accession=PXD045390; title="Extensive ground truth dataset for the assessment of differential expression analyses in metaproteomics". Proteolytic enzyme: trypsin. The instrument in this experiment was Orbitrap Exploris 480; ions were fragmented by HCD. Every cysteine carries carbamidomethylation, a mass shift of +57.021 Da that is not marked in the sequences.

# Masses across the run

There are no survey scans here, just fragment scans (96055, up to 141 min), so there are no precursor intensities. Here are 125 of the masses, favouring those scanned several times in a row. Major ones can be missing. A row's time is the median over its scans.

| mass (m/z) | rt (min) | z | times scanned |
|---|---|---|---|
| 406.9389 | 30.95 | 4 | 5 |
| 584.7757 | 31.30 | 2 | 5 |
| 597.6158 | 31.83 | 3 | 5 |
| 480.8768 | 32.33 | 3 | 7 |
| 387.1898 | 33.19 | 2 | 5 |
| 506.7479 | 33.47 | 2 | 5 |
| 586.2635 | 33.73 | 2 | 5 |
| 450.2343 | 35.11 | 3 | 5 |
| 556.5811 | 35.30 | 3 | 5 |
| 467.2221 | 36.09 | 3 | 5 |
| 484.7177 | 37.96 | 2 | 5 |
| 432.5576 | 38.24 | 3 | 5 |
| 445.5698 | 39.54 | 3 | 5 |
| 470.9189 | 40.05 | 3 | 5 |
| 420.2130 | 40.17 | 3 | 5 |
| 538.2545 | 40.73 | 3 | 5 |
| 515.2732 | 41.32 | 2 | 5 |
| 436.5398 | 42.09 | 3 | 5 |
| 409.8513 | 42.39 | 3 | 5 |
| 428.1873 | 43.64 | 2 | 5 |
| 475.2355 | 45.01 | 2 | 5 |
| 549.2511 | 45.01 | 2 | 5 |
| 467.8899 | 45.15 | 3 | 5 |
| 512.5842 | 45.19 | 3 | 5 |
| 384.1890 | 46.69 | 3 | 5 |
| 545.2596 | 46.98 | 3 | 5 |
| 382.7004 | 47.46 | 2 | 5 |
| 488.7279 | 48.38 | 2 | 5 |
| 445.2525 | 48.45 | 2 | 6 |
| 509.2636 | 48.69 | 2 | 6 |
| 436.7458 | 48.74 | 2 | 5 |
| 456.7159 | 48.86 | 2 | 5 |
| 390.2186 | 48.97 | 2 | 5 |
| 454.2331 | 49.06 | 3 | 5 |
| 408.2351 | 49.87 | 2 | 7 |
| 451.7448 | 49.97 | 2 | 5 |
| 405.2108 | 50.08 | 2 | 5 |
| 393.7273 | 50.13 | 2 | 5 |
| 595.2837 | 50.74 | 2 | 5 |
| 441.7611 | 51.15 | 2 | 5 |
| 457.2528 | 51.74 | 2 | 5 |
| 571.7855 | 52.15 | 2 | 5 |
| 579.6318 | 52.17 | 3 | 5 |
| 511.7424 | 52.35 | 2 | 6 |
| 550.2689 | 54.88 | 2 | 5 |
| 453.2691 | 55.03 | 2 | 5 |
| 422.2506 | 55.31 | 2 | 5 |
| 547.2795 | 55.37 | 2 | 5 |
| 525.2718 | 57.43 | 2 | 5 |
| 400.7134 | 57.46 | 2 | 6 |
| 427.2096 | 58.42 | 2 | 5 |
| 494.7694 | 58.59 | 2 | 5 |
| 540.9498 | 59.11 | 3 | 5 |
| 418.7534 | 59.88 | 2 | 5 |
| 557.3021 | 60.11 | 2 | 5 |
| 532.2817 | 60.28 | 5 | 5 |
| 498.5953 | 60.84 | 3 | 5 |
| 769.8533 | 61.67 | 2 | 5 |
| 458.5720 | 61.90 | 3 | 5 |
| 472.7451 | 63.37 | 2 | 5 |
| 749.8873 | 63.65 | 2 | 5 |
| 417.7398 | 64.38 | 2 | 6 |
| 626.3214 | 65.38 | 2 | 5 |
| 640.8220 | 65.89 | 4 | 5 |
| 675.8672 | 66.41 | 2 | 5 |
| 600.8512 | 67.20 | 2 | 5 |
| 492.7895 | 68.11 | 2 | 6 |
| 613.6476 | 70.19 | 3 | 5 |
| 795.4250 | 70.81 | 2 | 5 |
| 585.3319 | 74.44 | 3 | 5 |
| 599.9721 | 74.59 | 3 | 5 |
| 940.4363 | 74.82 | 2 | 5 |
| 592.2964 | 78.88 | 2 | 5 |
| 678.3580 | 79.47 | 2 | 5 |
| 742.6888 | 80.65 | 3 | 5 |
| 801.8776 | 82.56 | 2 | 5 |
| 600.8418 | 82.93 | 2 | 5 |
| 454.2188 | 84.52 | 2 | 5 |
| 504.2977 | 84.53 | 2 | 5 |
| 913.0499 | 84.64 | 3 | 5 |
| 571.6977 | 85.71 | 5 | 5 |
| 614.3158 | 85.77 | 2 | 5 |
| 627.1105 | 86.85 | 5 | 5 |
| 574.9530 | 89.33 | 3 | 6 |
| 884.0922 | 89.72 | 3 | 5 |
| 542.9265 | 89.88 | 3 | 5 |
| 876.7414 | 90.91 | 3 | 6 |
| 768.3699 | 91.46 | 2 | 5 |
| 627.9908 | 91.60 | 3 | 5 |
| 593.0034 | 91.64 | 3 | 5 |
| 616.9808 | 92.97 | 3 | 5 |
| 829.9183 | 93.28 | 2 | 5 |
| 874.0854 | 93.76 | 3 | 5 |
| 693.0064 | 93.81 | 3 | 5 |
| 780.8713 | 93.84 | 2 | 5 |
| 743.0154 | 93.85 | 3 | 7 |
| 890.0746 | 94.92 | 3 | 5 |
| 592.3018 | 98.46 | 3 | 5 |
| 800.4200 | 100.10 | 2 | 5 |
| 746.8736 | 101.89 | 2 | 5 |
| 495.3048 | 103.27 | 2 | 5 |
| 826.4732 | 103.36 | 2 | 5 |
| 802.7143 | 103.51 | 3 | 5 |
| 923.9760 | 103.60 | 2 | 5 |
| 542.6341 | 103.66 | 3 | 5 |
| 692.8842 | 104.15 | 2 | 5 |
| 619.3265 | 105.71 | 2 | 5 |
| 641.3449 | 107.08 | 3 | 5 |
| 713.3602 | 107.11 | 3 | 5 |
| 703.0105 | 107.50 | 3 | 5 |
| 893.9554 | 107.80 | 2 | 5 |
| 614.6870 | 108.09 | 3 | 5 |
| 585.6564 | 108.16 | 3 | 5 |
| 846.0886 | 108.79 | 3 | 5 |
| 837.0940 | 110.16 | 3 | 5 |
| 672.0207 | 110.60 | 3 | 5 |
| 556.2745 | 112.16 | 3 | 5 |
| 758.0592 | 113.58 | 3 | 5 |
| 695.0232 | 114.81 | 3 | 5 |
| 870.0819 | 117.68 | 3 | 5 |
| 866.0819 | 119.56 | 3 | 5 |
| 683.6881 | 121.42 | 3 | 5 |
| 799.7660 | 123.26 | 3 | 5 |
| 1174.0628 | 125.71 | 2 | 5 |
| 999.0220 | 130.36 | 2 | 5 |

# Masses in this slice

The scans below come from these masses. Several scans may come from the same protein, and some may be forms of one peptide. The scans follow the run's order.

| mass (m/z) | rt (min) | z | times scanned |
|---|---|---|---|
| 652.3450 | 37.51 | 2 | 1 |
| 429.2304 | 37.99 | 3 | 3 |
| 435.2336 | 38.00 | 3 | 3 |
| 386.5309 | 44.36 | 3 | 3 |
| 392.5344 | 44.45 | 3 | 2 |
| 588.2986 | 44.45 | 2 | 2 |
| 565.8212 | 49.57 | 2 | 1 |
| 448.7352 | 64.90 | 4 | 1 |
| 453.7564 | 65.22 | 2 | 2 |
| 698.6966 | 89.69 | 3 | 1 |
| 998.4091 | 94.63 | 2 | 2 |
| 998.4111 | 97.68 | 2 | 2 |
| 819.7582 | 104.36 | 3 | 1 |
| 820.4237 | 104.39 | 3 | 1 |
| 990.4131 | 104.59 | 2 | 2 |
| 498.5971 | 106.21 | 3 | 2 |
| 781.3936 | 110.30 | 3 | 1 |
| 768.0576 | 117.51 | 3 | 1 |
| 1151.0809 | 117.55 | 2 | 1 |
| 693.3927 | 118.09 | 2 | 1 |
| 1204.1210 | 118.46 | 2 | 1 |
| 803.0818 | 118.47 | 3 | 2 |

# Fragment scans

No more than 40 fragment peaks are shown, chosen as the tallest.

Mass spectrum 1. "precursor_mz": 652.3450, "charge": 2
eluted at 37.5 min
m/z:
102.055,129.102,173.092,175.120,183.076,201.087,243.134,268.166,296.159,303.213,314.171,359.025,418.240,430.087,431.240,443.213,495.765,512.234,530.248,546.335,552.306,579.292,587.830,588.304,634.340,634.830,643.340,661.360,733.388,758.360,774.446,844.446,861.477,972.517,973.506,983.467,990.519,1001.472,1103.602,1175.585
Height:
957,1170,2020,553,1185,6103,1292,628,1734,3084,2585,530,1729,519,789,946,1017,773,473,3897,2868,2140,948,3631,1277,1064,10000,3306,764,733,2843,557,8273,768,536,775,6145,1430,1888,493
Labelled peaks: y2 (303.21), y3 (418.24), y4 (546.34), y5 (661.36), y6 (774.45), y7 (861.48), y7²⁺ (431.24), y8 (990.52), y8²⁺ (495.77), y9 (1103.60), y9²⁺ (552.31), y10²⁺ (587.83), b2 (201.09), b3 (314.17), b4 (443.21), b5 (530.25), b7 (758.36), b9 (1001.47), b10²⁺ (579.29), y1-H2O (129.10), y7-NH3 (844.45), y8-H2O (972.52), b2-H2O (183.08), b3-H2O (296.16), b5-H2O (512.23), b9-H2O (983.47), a1 (102.06), a2 (173.09), int(LE) (243.13)
Suggested sequence: EALESLDKDRK
Certainty: 0.99
Protein: Glutamine synthetase (glnA, P09826, Rhizobium leguminosarum) (or a close relative)

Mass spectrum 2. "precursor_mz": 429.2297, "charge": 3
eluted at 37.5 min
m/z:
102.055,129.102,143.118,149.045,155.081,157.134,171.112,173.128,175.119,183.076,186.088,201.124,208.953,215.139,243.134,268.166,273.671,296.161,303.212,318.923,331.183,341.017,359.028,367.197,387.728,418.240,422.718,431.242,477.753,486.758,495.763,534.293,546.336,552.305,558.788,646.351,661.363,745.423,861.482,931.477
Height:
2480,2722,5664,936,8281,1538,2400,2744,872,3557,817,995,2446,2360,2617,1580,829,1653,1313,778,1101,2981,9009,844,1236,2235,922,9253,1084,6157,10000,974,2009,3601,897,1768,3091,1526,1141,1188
Labelled peaks: y2 (303.21), y3 (418.24), y4 (546.34), y4²⁺ (273.67), y5 (661.36), y5²⁺ (331.18), y6²⁺ (387.73), y7 (861.48), y7²⁺ (431.24), y8²⁺ (495.76), y9²⁺ (552.31), b2 (183.08), b3 (296.16), y1-H2O (129.10), y8-H2O²⁺ (486.76), a2 (155.08), a3 (268.17), int(SL-CO) (173.13), int(SL) (201.12), int(LE-CO) (215.14), int(LE) (243.13), Imm-E (102.06)
Suggested sequence: [Gln->pyro-Glu]-QALESLDKDRK
Certainty: 0.99
Protein: Glutamine synthetase (glnA, P09826, Rhizobium leguminosarum)

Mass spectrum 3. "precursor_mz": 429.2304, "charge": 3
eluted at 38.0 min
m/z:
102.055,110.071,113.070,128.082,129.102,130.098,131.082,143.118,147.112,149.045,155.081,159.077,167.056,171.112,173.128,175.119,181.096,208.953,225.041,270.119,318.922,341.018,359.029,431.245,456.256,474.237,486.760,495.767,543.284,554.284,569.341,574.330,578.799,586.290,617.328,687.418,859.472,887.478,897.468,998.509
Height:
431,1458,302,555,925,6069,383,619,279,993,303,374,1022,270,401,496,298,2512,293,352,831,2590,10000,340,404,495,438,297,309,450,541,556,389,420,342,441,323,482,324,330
Labelled peaks: y1 (147.11), y7²⁺ (431.25), y8²⁺ (495.77), y1-H2O (129.10), y8-H2O²⁺ (486.76), a2 (155.08), Imm-E (102.06)
Suggested sequence: [Gln->pyro-Glu]-QALESLDKDRK
Certainty: 0.90
Protein: Glutamine synthetase (glnA, P09826, Rhizobium leguminosarum)

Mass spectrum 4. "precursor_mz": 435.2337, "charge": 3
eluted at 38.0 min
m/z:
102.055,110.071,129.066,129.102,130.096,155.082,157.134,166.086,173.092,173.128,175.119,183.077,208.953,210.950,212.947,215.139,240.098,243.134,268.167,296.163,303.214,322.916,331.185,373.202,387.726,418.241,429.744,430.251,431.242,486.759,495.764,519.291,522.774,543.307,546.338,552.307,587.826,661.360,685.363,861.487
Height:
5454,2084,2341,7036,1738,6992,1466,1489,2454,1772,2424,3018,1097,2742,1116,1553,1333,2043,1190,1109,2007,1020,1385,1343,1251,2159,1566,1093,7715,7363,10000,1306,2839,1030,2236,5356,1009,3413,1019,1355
Same neutral mass as scan 1, in a different charge state and at about the same time. Shared peaks include scan 1's y3, y4, y5, y7, y7²⁺, y8²⁺, y9²⁺ and y10²⁺.
Labelled peaks: y2 (303.21), y3 (418.24), y4 (546.34), y5 (661.36), y5²⁺ (331.19), y6²⁺ (387.73), y7 (861.49), y7²⁺ (431.24), y8²⁺ (495.76), y9²⁺ (552.31), y10²⁺ (587.83), y1-H2O (129.10), y8-H2O²⁺ (486.76), y9-H2O²⁺ (543.31), b2-H2O (183.08), b3-H2O (296.16), a1 (102.06), a2 (173.09), int(LE-CO) (215.14), int(LE) (243.13)
Suggested sequence: EALESLDKDRK
Certainty: 0.99
Protein: Glutamine synthetase (glnA, P09826, Rhizobium leguminosarum) (or a close relative)

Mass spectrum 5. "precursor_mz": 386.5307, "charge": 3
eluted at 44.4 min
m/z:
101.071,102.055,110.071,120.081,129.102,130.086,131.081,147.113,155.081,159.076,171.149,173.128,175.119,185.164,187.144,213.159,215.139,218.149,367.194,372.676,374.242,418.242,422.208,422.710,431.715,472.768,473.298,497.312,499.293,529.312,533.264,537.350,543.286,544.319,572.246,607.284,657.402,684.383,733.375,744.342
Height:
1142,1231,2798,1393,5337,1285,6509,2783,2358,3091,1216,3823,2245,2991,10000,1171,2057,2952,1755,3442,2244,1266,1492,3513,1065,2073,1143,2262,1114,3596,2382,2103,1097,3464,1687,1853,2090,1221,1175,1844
Relative to scan 2, the neutral mass is about 128.10 Da lighter. Shifted by that mass, divided by the ion's charge: scan 2's y2 to 175.12 (y1 here), y4 to 418.24 (y3 here), y5 to 533.26 (y4 here), y7 to 733.38 (y6 here), y7²⁺ to 367.19 (y6²⁺ here).
Labelled peaks: y1 (175.12), y3 (418.24), y4 (533.26), y6 (733.38), y6²⁺ (367.19), y7²⁺ (431.72), y7-H2O²⁺ (422.71), a2 (155.08), Imm-Q (101.07), Imm-E (102.06)
Suggested sequence: [Gln->pyro-Glu]-QALESLDKDR
Certainty: 0.99
Protein: Glutamine synthetase (glnA, P09826, Rhizobium leguminosarum)

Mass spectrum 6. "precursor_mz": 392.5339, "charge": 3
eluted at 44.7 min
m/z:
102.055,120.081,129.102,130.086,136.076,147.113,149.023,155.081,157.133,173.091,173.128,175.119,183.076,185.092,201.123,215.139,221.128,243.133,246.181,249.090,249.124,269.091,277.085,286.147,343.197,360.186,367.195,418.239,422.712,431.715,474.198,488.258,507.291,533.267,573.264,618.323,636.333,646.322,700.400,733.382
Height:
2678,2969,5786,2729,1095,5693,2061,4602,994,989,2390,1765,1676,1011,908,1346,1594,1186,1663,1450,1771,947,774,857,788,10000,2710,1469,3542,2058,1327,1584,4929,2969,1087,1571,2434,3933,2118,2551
Compared with scan 1, this peptide measures about 128.10 Da lighter. Moved by the same mass, divided by the ion's charge: that scan's y2 to 175.12 (y1 here), y4 to 418.24 (y3 here), y5 to 533.27 (y4 here), y7 to 733.38 (y6 here), y7²⁺ to 367.20 (y6²⁺ here).
Labelled peaks: y1 (175.12), y3 (418.24), y4 (533.27), y6 (733.38), y6²⁺ (367.20), y7²⁺ (431.72), y8²⁺ (488.26), y7-H2O²⁺ (422.71), b2-H2O (183.08), a1 (102.06), a2 (173.09)
Suggested sequence: EALESLDKDR
Certainty: 0.99
Protein: Glutamine synthetase (glnA, P09826, Rhizobium leguminosarum) (or a close relative)

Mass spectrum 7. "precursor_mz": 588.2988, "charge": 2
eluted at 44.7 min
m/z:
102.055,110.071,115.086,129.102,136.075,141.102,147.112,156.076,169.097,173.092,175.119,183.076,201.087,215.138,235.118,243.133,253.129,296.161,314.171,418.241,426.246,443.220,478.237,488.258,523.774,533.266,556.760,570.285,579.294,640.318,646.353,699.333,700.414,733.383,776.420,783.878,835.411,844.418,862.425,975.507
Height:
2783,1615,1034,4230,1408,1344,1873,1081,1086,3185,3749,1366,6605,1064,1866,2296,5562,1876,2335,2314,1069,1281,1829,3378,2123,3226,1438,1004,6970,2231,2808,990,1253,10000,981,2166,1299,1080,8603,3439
The same neutral mass as scan 6, in a different charge state and at about the same time. Shared peaks include scan 6's y1, y3, y4, y6 and y8²⁺.
Labelled peaks: y1 (175.12), y3 (418.24), y4 (533.27), y5 (646.35), y6 (733.38), y7 (862.43), y8 (975.51), y8²⁺ (488.26), y9²⁺ (523.77), b2 (201.09), b3 (314.17), y7-H2O (844.42), b2-H2O (183.08), b3-H2O (296.16), a1 (102.06), a2 (173.09), prec-H2O²⁺ (579.29), int(LE-CO) (215.14), int(LE) (243.13)
Suggested sequence: EALESLDKDR
Certainty: 0.99
Protein: Glutamine synthetase (glnA, P09826, Rhizobium leguminosarum) (or a close relative)

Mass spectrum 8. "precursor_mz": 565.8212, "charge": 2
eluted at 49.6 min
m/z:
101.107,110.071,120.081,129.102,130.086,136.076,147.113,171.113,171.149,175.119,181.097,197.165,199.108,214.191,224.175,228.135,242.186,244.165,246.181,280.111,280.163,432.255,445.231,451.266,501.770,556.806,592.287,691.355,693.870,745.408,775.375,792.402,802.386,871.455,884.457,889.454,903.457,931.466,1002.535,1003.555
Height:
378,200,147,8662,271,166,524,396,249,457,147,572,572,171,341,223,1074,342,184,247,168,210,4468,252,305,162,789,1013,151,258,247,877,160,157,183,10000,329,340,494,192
Labelled peaks: y1 (175.12), y4 (432.26), y5 (592.29), y6 (691.36), y7 (792.40), y8 (889.45), y8²⁺ (445.23), y9 (1002.54), y9²⁺ (501.77), b2 (242.19), y7-NH3 (775.38), b2-H2O (224.18), a1 (101.11), a2 (214.19), int(PT-CO) (171.11), int(PT-H2O) (181.10), int(PT) (199.11)
Suggested sequence: KIPTVCGSLR
Certainty: 0.99
Protein: Glutamine synthetase (glnA, P09826, Rhizobium leguminosarum)

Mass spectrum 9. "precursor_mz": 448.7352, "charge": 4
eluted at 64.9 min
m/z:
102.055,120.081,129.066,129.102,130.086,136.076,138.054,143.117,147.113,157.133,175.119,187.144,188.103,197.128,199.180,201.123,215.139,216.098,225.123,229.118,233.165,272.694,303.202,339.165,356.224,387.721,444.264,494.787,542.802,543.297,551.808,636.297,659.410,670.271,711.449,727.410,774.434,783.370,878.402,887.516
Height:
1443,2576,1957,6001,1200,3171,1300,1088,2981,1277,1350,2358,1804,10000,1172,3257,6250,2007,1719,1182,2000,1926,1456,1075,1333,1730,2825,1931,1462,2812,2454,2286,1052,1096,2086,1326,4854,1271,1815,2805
Labelled peaks: y1 (147.11), y6 (711.45), y6²⁺ (356.22), y9²⁺ (551.81), y1-H2O (129.10), y1-NH3 (130.09), y9-H2O²⁺ (542.80), y9-NH3²⁺ (543.30), Imm-E (102.06), Imm-Y (136.08)
Suggested sequence: AM[Oxidation]DKDLYDLPPKELK
Certainty: 0.60
Protein: Glutamine synthetase (glnA, P09826, Rhizobium leguminosarum), if the peptide is right
Likely also present: EINTLDDLKGVK (3+, m/z 448.92): y3 (303.20), y6 (659.41), y7 (774.43), y8 (887.52)

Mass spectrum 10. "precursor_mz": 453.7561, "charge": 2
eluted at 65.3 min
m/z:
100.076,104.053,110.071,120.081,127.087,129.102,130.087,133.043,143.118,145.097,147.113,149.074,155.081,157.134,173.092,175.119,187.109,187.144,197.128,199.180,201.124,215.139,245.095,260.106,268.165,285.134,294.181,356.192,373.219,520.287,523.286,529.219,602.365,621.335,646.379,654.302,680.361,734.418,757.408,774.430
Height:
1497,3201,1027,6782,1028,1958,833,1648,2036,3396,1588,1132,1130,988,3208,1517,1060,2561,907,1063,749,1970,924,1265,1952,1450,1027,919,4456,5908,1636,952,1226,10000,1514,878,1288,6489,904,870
Labelled peaks: y1 (175.12), y3 (373.22), y4 (520.29), y5 (621.34), y6 (734.42), b2 (173.09), y3-NH3 (356.19), b2-H2O (155.08), b3-H2O (268.17), a2 (145.10), int(TL-CO) (187.14), int(TL-H2O) (197.13), int(TL) (215.14), Imm-F (120.08)
Suggested sequence: ATLTFPTR
Certainty: 0.99
Protein: Ribosomal RNA small subunit methyltransferase E (RL0856, Q1ML02, Rhizobium johnstonii)

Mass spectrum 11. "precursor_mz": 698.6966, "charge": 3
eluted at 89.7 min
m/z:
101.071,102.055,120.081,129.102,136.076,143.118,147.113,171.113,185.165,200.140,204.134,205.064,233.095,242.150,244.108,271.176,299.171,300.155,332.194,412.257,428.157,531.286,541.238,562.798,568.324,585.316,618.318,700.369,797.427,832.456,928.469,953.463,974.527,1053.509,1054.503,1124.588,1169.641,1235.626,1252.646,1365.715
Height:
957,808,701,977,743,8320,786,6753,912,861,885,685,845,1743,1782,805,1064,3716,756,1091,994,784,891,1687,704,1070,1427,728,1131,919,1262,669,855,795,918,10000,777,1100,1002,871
Labelled peaks: y1 (147.11), y2 (204.13), y3 (332.19), y5 (568.32), y7 (797.43), y8 (928.47), y10 (1124.59), y10²⁺ (562.80), y11 (1252.65), y16²⁺ (832.46), b2 (171.11), b3 (300.16), y1-H2O (129.10), y11-NH3 (1235.63), y11-NH3²⁺ (618.32), b6-H2O (541.24), a2 (143.12), int(MT) (233.10), int(LQ) (242.15), int(GAGL) (299.17), int(GLLQ) (412.26), Imm-Q (101.07), Imm-E (102.06)
Suggested sequence: AVEMGAGLLQPVMTQHVQGK
Certainty: 0.99
Protein: Ribosomal RNA small subunit methyltransferase E (RL0856, Q1ML02, Rhizobium johnstonii)

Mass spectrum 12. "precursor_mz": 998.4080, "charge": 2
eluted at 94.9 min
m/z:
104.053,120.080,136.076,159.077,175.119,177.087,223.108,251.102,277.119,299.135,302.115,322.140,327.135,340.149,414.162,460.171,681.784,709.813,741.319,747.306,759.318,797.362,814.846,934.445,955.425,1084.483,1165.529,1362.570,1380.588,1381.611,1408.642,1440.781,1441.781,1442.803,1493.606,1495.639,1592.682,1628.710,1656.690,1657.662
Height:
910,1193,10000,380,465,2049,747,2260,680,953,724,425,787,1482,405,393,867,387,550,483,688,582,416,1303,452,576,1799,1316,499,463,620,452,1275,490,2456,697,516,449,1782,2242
Labelled peaks: y2 (177.09), y3 (340.15), b2 (277.12), b6 (759.32), b8 (955.43), b9 (1084.48), b11 (1362.57), b11²⁺ (681.78), b12 (1493.61), b12²⁺ (747.31), b13 (1656.69), y2-H2O (159.08), y3-H2O (322.14), b13-CH4SO (1592.68), int(YS-CO) (223.11), int(YS) (251.10), int(YY) (327.14), Imm-M (104.05), Imm-F (120.08), Imm-Y (136.08)
Suggested sequence: FEM[Oxidation]TPHPVEYDMYYSA
Certainty: 0.99
Protein: Glutamine synthetase (glnA, P09826, Rhizobium leguminosarum)

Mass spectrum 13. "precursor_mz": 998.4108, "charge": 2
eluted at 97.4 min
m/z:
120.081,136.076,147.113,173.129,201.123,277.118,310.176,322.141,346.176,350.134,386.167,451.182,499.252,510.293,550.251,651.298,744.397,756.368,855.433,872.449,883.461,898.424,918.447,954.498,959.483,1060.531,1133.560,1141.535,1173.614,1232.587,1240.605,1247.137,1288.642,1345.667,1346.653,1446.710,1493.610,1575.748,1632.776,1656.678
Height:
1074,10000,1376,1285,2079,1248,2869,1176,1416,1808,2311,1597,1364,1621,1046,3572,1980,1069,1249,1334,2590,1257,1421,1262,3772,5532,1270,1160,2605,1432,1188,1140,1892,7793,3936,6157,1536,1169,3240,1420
Labelled peaks: b2 (277.12), b12 (1493.61), b13 (1656.68), y3-H2O (322.14), Imm-F (120.08), Imm-Y (136.08)
Suggested sequence: FEM[Oxidation]TPHPVEYDMYYSA
Certainty: 0.45
Close rivals: FEMTPHPVEYDM[Oxidation]YYSA, 0.15
Too few site-determining ions to place the modification firmly.
Protein: Glutamine synthetase (glnA, P09826, Rhizobium leguminosarum), if the peptide is right
Likely also present: VTYGETGDLTSQSFSLYK (2+, m/z 998.48): y1 (147.11), b2 (201.12), y2 (310.18), y4 (510.29), b5 (550.25), b6 (651.30), y6 (744.40), y7 (872.45), y8 (959.48), y9 (1060.53), y10 (1173.61), y11 (1288.64), y12 (1345.67), y13 (1446.71), y14 (1575.75), y15 (1632.78)

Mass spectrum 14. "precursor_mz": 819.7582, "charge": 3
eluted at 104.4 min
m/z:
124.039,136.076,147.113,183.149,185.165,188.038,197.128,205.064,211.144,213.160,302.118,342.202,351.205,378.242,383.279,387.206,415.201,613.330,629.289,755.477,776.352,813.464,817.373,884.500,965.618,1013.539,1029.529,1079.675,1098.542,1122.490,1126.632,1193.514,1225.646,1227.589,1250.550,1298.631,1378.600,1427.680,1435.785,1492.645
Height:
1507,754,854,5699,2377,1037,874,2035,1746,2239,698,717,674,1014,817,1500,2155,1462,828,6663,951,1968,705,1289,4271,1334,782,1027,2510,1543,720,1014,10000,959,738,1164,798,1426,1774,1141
Labelled peaks: y7 (755.48), y7²⁺ (378.24), y9 (965.62), y10 (1079.68), b3 (383.28), b9 (1122.49), b10 (1193.51), b11 (1250.55), b12 (1378.60), b13 (1492.65), Imm-Y (136.08)
Suggested sequence: RIIYCDEGDAGQNPLPVLSAIR
Certainty: 0.90
Protein: Ribosomal RNA small subunit methyltransferase E (RL0856, Q1ML02, Rhizobium johnstonii)

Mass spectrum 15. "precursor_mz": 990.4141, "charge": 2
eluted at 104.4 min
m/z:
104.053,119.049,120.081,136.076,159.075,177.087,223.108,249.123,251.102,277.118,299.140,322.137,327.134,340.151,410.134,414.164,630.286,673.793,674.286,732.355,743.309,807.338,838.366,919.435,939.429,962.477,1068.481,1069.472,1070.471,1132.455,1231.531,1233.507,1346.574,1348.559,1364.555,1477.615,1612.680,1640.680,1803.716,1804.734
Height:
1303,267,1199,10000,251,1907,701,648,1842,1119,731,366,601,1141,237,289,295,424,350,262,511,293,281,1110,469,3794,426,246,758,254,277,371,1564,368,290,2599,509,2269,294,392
Relative to scan 12, the neutral mass is about 15.99 Da lighter. Shared peaks include that scan's b2, y2 and y3. Shifted by that mass, divided by the ion's charge: scan 12's b8 to 939.43, b9 to 1068.48, b11 to 1346.57, b11²⁺ to 673.79, b12 to 1477.62.
Labelled peaks: y2 (177.09), y3 (340.15), b2 (277.12), b6 (743.31), b8 (939.43), b9 (1068.48), b10 (1231.53), b11 (1346.57), b11²⁺ (673.79), b12 (1477.62), b13 (1640.68), b14 (1803.72), y2-H2O (159.08), y3-H2O (322.14), a2 (249.12), a13 (1612.68), int(YS-CO) (223.11), int(YS) (251.10), int(YY-CO) (299.14), int(YY) (327.13), int(YYS) (414.16), Imm-M (104.05), Imm-F (120.08), Imm-Y (136.08), b14 iso1 (1804.73)
Suggested sequence: FEMTPHPVEYDMYYSA
Certainty: 0.99
Protein: Glutamine synthetase (glnA, P09826, Rhizobium leguminosarum)

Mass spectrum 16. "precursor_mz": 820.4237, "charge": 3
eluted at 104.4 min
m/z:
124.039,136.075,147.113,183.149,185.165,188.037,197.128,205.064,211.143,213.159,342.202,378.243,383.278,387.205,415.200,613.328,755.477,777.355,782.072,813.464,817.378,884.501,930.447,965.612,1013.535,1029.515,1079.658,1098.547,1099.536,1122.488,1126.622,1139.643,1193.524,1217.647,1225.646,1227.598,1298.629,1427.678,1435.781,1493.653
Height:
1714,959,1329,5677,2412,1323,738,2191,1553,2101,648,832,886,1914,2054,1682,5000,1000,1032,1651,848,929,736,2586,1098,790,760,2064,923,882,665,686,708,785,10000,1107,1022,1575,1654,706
Labelled peaks: y1 (147.11), b3 (383.28), b9 (1122.49), b10 (1193.52), y14-NH3 (1435.78), Imm-Y (136.08)
Suggested sequence: RIIYCDEGDAGQNPLPVLSTIK
Certainty: 0.60
Protein: a variant or close relative of Ribosomal RNA small subunit methyltransferase E (RL0856, Q1ML02, Rhizobium johnstonii), if the peptide is right

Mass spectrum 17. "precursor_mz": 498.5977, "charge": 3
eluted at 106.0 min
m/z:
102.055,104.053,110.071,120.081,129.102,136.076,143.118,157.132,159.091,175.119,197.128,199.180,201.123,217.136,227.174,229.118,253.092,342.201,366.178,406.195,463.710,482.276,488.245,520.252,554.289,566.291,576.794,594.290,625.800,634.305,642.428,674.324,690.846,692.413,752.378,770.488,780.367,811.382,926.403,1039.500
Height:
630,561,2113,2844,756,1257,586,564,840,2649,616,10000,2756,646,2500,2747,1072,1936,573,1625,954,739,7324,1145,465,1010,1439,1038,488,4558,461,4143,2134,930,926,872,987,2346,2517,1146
Labelled peaks: y1 (175.12), y4 (488.25), y5 (674.32), y6 (811.38), y6²⁺ (406.20), y7 (926.40), y7²⁺ (463.71), y8 (1039.50), y8²⁺ (520.25), y9²⁺ (576.79), y10²⁺ (634.31), y11²⁺ (690.85), b2 (227.17), b3 (342.20), a2 (199.18), int(LD-CO) (201.12), int(LD) (229.12), int(DH) (253.09), int(LDH) (366.18), Imm-E (102.06), Imm-H (110.07), Imm-W (159.09)
Suggested sequence: LLDLLDHWPSER
Certainty: 0.99
Protein: Ribosomal RNA small subunit methyltransferase E (RL0856, Q1ML02, Rhizobium johnstonii)

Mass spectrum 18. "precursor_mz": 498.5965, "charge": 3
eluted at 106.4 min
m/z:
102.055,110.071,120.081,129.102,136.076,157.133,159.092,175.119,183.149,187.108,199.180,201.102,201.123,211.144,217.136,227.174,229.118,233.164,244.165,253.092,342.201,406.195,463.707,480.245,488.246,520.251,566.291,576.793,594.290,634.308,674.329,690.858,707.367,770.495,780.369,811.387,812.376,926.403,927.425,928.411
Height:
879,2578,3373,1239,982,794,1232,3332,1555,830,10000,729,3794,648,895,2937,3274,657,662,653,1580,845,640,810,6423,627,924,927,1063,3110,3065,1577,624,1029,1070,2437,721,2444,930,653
The same precursor as scan 17 and at about the same time. Shared peaks include that scan's y6, y6²⁺, y7, y7²⁺, y8²⁺, y9²⁺, y10²⁺ and y11²⁺.
Labelled peaks: y1 (175.12), y4 (488.25), y5 (674.33), y6 (811.39), y6²⁺ (406.20), y7 (926.40), y7²⁺ (463.71), y8²⁺ (520.25), y9²⁺ (576.79), y10²⁺ (634.31), y11²⁺ (690.86), b2 (227.17), b3 (342.20), a2 (199.18), int(LD-CO) (201.12), int(LD) (229.12), int(DH) (253.09), Imm-E (102.06), Imm-H (110.07), Imm-W (159.09)
Suggested sequence: LLDLLDHWPSER
Certainty: 0.99
Protein: Ribosomal RNA small subunit methyltransferase E (RL0856, Q1ML02, Rhizobium johnstonii)

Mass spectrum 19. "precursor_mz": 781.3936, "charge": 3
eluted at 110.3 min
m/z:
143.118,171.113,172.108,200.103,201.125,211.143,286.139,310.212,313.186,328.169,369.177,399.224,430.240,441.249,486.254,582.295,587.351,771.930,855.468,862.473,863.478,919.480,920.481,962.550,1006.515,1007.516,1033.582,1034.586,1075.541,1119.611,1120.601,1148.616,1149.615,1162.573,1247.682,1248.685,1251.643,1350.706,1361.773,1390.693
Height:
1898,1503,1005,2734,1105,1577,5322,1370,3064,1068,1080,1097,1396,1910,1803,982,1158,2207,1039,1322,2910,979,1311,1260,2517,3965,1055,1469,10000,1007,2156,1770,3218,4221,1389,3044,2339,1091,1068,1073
Labelled peaks: none made
Suggested sequence: no confident match
Some peaks fit a peptide that may have been co-isolated: AVDLSPEDFAVIER (2+, m/z 780.90): b2 (171.11), b3 (286.14), b4 (399.22), b5 (486.25), y5 (587.35), y9 (1075.54), y10 (1162.57), y12 (1390.69)

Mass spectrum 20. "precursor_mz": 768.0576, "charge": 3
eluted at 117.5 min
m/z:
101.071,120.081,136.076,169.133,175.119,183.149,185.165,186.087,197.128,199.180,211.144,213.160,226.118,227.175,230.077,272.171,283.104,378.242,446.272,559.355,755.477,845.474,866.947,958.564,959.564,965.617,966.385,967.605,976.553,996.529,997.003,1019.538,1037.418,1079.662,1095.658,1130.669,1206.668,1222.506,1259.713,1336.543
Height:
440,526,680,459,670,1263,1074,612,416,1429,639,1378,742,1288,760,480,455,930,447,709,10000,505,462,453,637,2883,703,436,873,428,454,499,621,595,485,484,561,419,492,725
Labelled peaks: y1 (175.12), y4 (446.27), y5 (559.36), y7 (755.48), y7²⁺ (378.24), y9 (965.62), y10 (1079.66), b2 (227.18), b8 (966.39), b9 (1037.42), b11 (1222.51), b12 (1336.54), a2 (199.18), int(PV-CO) (169.13), int(PL-CO) (183.15), int(VL-CO) (185.17), int(GQ) (186.09), int(PV) (197.13), int(PL) (211.14), int(VL) (213.16), Imm-Q (101.07), Imm-Y (136.08)
Suggested sequence: IIYCDEGDAGQNPLPVLSAIR picked at isotope +1
Certainty: 0.90
Protein: Ribosomal RNA small subunit methyltransferase E (RL0856, Q1ML02, Rhizobium johnstonii)

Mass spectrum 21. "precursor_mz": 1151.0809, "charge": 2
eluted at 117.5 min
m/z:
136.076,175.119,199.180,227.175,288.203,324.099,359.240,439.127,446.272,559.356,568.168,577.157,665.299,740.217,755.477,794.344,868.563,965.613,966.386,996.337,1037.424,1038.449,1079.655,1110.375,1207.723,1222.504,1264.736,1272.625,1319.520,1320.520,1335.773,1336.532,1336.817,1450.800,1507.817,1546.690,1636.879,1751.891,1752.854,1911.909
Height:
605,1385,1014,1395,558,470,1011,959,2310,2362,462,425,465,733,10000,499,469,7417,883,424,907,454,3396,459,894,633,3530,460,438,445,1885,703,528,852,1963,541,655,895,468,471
Relative to scan 14, this peptide measures about 156.11 Da lighter. Shared peaks include that scan's y7, y9 and y10. Moved by the same mass: that scan's b3 to 227.18 (b2 here), b9 to 966.39 (b8 here), b10 to 1037.42 (b9 here), b12 to 1222.50 (b11 here).
Labelled peaks: y1 (175.12), y2 (288.20), y3 (359.24), y4 (446.27), y5 (559.36), y7 (755.48), y8 (868.56), y9 (965.61), y10 (1079.66), y11 (1207.72), y12 (1264.74), y13 (1335.77), y14 (1450.80), y15 (1507.82), y17 (1751.89), y18 (1911.91), b2 (227.18), b5 (665.30), b6 (794.34), b8 (966.39), b9 (1037.42), b11 (1222.50), b14 (1546.69), b12-NH3 (1319.52), a2 (199.18), int(YC) (324.10), int(YCD) (439.13), int(YCDE) (568.17), Imm-Y (136.08), b12-NH3 iso1 (1320.52)
Suggested sequence: IIYCDEGDAGQNPLPVLSAIR
Certainty: 0.99
Protein: Ribosomal RNA small subunit methyltransferase E (RL0856, Q1ML02, Rhizobium johnstonii)

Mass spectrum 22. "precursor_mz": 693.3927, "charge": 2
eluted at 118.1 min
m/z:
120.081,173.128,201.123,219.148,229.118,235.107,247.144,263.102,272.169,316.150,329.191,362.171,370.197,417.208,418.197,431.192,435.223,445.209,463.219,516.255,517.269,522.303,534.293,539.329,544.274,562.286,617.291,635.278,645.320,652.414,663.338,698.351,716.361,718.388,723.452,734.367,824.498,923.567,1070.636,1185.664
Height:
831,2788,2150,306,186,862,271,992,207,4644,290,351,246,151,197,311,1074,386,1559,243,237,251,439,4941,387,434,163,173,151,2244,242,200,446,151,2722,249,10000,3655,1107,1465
Labelled peaks: y2 (272.17), y3 (329.19), y5 (539.33), y6 (652.41), y7 (723.45), y8 (824.50), y9 (923.57), y10 (1070.64), y11 (1185.66), b2 (201.12), b3 (316.15), b4 (463.22), b5 (562.29), b6 (663.34), b7 (734.37), y5-NH3 (522.30), b4-H2O (445.21), b5-H2O (544.27), b6-H2O (645.32), b7-H2O (716.36), a2 (173.13), a4 (435.22), a5 (534.29), int(FV-CO) (219.15), int(LD) (229.12), int(DF-CO) (235.11), int(FV) (247.14), int(DF) (263.10), int(DFV) (362.17), Imm-F (120.08)
Suggested sequence: SLDFVTAIPLGPR
Certainty: 0.99
Protein: Ribosomal RNA small subunit methyltransferase E (RL0856, Q1ML02, Rhizobium johnstonii)

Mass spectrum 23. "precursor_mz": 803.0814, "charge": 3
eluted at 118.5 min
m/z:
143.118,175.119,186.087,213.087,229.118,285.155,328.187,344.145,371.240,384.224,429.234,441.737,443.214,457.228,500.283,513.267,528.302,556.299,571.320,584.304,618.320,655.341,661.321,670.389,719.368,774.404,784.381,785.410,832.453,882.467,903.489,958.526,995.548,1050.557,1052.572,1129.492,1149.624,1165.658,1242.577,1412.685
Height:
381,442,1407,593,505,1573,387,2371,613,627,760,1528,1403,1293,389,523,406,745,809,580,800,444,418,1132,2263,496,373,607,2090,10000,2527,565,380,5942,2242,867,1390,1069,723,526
Labelled peaks: y1 (175.12), y3 (371.24), y4 (500.28), y5 (571.32), y6 (670.39), y7 (785.41), y8 (882.47), y8²⁺ (441.74), y9 (995.55), y10 (1052.57), y11 (1165.66), b2 (186.09), b3 (285.16), b4 (384.22), b5 (513.27), b6 (584.30), b7 (655.34), b8 (784.38), b11 (1129.49), b12 (1242.58), b14 (1412.69), int(PD) (213.09), int(VVE) (328.19)
Suggested sequence: ANVVEAAEQCGILGIPDVAEPVR
Certainty: 0.99
Protein: Ribosomal RNA small subunit methyltransferase E (RL0856, Q1ML02, Rhizobium johnstonii)
Likely also present: IDDLVFAITSDAAVR (2+, m/z 803.43): b2 (229.12), b3 (344.15), b4 (457.23), b5 (556.30), y6 (618.32), y7 (719.37), b7 (774.40), y8 (832.45), y9 (903.49), y10 (1050.56), y11 (1149.62)

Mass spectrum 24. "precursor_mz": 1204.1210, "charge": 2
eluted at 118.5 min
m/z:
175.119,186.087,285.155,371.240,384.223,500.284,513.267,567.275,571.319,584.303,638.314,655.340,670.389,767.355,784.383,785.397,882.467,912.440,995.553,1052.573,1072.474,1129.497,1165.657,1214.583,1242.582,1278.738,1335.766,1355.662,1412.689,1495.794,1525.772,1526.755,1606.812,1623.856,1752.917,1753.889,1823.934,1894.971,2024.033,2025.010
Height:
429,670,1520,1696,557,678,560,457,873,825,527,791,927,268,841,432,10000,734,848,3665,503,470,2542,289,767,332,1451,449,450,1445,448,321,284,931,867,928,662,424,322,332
The same neutral mass as scan 23, in a different charge state and at about the same time. Shared peaks include scan 23's y3, y4, y5, y6, y8, y9, y10 and y11.
Labelled peaks: y1 (175.12), y3 (371.24), y4 (500.28), y5 (571.32), y6 (670.39), y8 (882.47), y9 (995.55), y10 (1052.57), y11 (1165.66), y12 (1278.74), y13 (1335.77), y14 (1495.79), y15 (1623.86), y17 (1823.93), y18 (1894.97), b2 (186.09), b3 (285.16), b4 (384.22), b5 (513.27), b6 (584.30), b7 (655.34), b8 (784.38), b9 (912.44), b10 (1072.47), b11 (1129.50), b12 (1242.58), b13 (1355.66), b14 (1412.69), b15 (1525.77), y15-NH3 (1606.81), b6-NH3 (567.28), b7-NH3 (638.31), b8-NH3 (767.36), a12 (1214.58)
Suggested sequence: ANVVEAAEQCGILGIPDVAEPVR
Certainty: 0.99
Protein: Ribosomal RNA small subunit methyltransferase E (RL0856, Q1ML02, Rhizobium johnstonii)

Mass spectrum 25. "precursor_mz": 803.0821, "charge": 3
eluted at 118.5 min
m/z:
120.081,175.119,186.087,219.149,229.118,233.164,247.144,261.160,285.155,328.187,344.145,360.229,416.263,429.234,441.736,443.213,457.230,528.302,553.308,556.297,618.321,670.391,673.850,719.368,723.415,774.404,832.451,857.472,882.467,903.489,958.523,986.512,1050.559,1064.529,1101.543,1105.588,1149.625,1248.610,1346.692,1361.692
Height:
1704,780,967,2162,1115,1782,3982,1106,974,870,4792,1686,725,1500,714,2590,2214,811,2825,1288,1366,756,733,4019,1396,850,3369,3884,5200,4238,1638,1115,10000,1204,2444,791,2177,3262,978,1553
The same precursor as scan 23 and at about the same time. Recurring here: scan 23's b2, b3, y1, y6, y8 and y8²⁺.
Labelled peaks: y1 (175.12), y6 (670.39), y8 (882.47), y8²⁺ (441.74), b2 (186.09), b3 (285.16), y5-H2O (553.31)
Suggested sequence: ANVVEAAEQCGILGIPDVAEPVR
Certainty: 0.60
Protein: Ribosomal RNA small subunit methyltransferase E (RL0856, Q1ML02, Rhizobium johnstonii), if the peptide is right
Likely also present: IDDLVFAITSDAAVR (2+, m/z 803.43): b2 (229.12), b3 (344.15), y4 (416.26), b4 (457.23), b5 (556.30), y6 (618.32), y7 (719.37), b7 (774.40), y8 (832.45), y9 (903.49), y10 (1050.56), y11 (1149.63)

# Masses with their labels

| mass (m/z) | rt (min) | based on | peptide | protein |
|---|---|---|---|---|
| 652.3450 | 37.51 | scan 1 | EALESLDKDRK | glnA (or a close relative) |
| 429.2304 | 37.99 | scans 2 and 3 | [Gln->pyro-Glu]-QALESLDKDRK | glnA |
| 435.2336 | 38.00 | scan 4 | EALESLDKDRK | glnA (or a close relative) |
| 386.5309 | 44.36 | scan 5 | [Gln->pyro-Glu]-QALESLDKDR | glnA |
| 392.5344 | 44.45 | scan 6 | EALESLDKDR | glnA (or a close relative) |
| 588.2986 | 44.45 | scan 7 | EALESLDKDR | glnA (or a close relative) |
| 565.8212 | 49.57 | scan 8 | KIPTVCGSLR | glnA |
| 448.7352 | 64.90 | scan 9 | AM[Oxidation]DKDLYDLPPKELK (uncertain) | glnA, if the peptide is right |
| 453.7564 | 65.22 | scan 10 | ATLTFPTR | Ribosomal RNA small subunit methyltransferase E (Q1ML02) |
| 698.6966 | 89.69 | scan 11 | AVEMGAGLLQPVMTQHVQGK | Ribosomal RNA small subunit methyltransferase E (Q1ML02) |
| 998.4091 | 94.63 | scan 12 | FEM[Oxidation]TPHPVEYDMYYSA | glnA |
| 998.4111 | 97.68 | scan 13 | FEM[Oxidation]TPHPVEYDMYYSA (only a guess) | glnA, if the peptide is right |
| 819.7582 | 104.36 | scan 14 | RIIYCDEGDAGQNPLPVLSAIR | Ribosomal RNA small subunit methyltransferase E (Q1ML02) |
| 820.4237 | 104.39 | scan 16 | RIIYCDEGDAGQNPLPVLSTIK (uncertain) | a variant or close relative of Ribosomal RNA small subunit methyltransferase E (Q1ML02), if the peptide is right |
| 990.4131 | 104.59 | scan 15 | FEMTPHPVEYDMYYSA | glnA |
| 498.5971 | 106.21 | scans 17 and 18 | LLDLLDHWPSER | Ribosomal RNA small subunit methyltransferase E (Q1ML02) |
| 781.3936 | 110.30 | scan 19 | no label | - |
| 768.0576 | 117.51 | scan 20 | IIYCDEGDAGQNPLPVLSAIR picked at isotope +1 | Ribosomal RNA small subunit methyltransferase E (Q1ML02) |
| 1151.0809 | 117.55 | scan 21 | IIYCDEGDAGQNPLPVLSAIR | Ribosomal RNA small subunit methyltransferase E (Q1ML02) |
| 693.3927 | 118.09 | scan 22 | SLDFVTAIPLGPR | Ribosomal RNA small subunit methyltransferase E (Q1ML02) |
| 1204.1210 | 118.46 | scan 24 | ANVVEAAEQCGILGIPDVAEPVR | Ribosomal RNA small subunit methyltransferase E (Q1ML02) |
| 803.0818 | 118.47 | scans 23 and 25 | ANVVEAAEQCGILGIPDVAEPVR | Ribosomal RNA small subunit methyltransferase E (Q1ML02) |

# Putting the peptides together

- Scans 1, 2, 3, 4, 5, 6, 7, 8, 12 and 15: 6 peptides of Glutamine synthetase (glnA, P09826, Rhizobium leguminosarum). These scans cover residues 407-427 and 454-469 of its 469 residues. 2 of the peptides could also come from a close relative. Scans 9 and 13 may belong here too.
- Scans 10, 11, 14, 17, 18, 20, 21, 22, 23 and 24: 7 peptides of Ribosomal RNA small subunit methyltransferase E (RL0856, Q1ML02, Rhizobium johnstonii). These scans cover residues 56-63, 102-121, 130-186 and 210-222 of its 245 residues. Scans 16 and 25 may belong here too.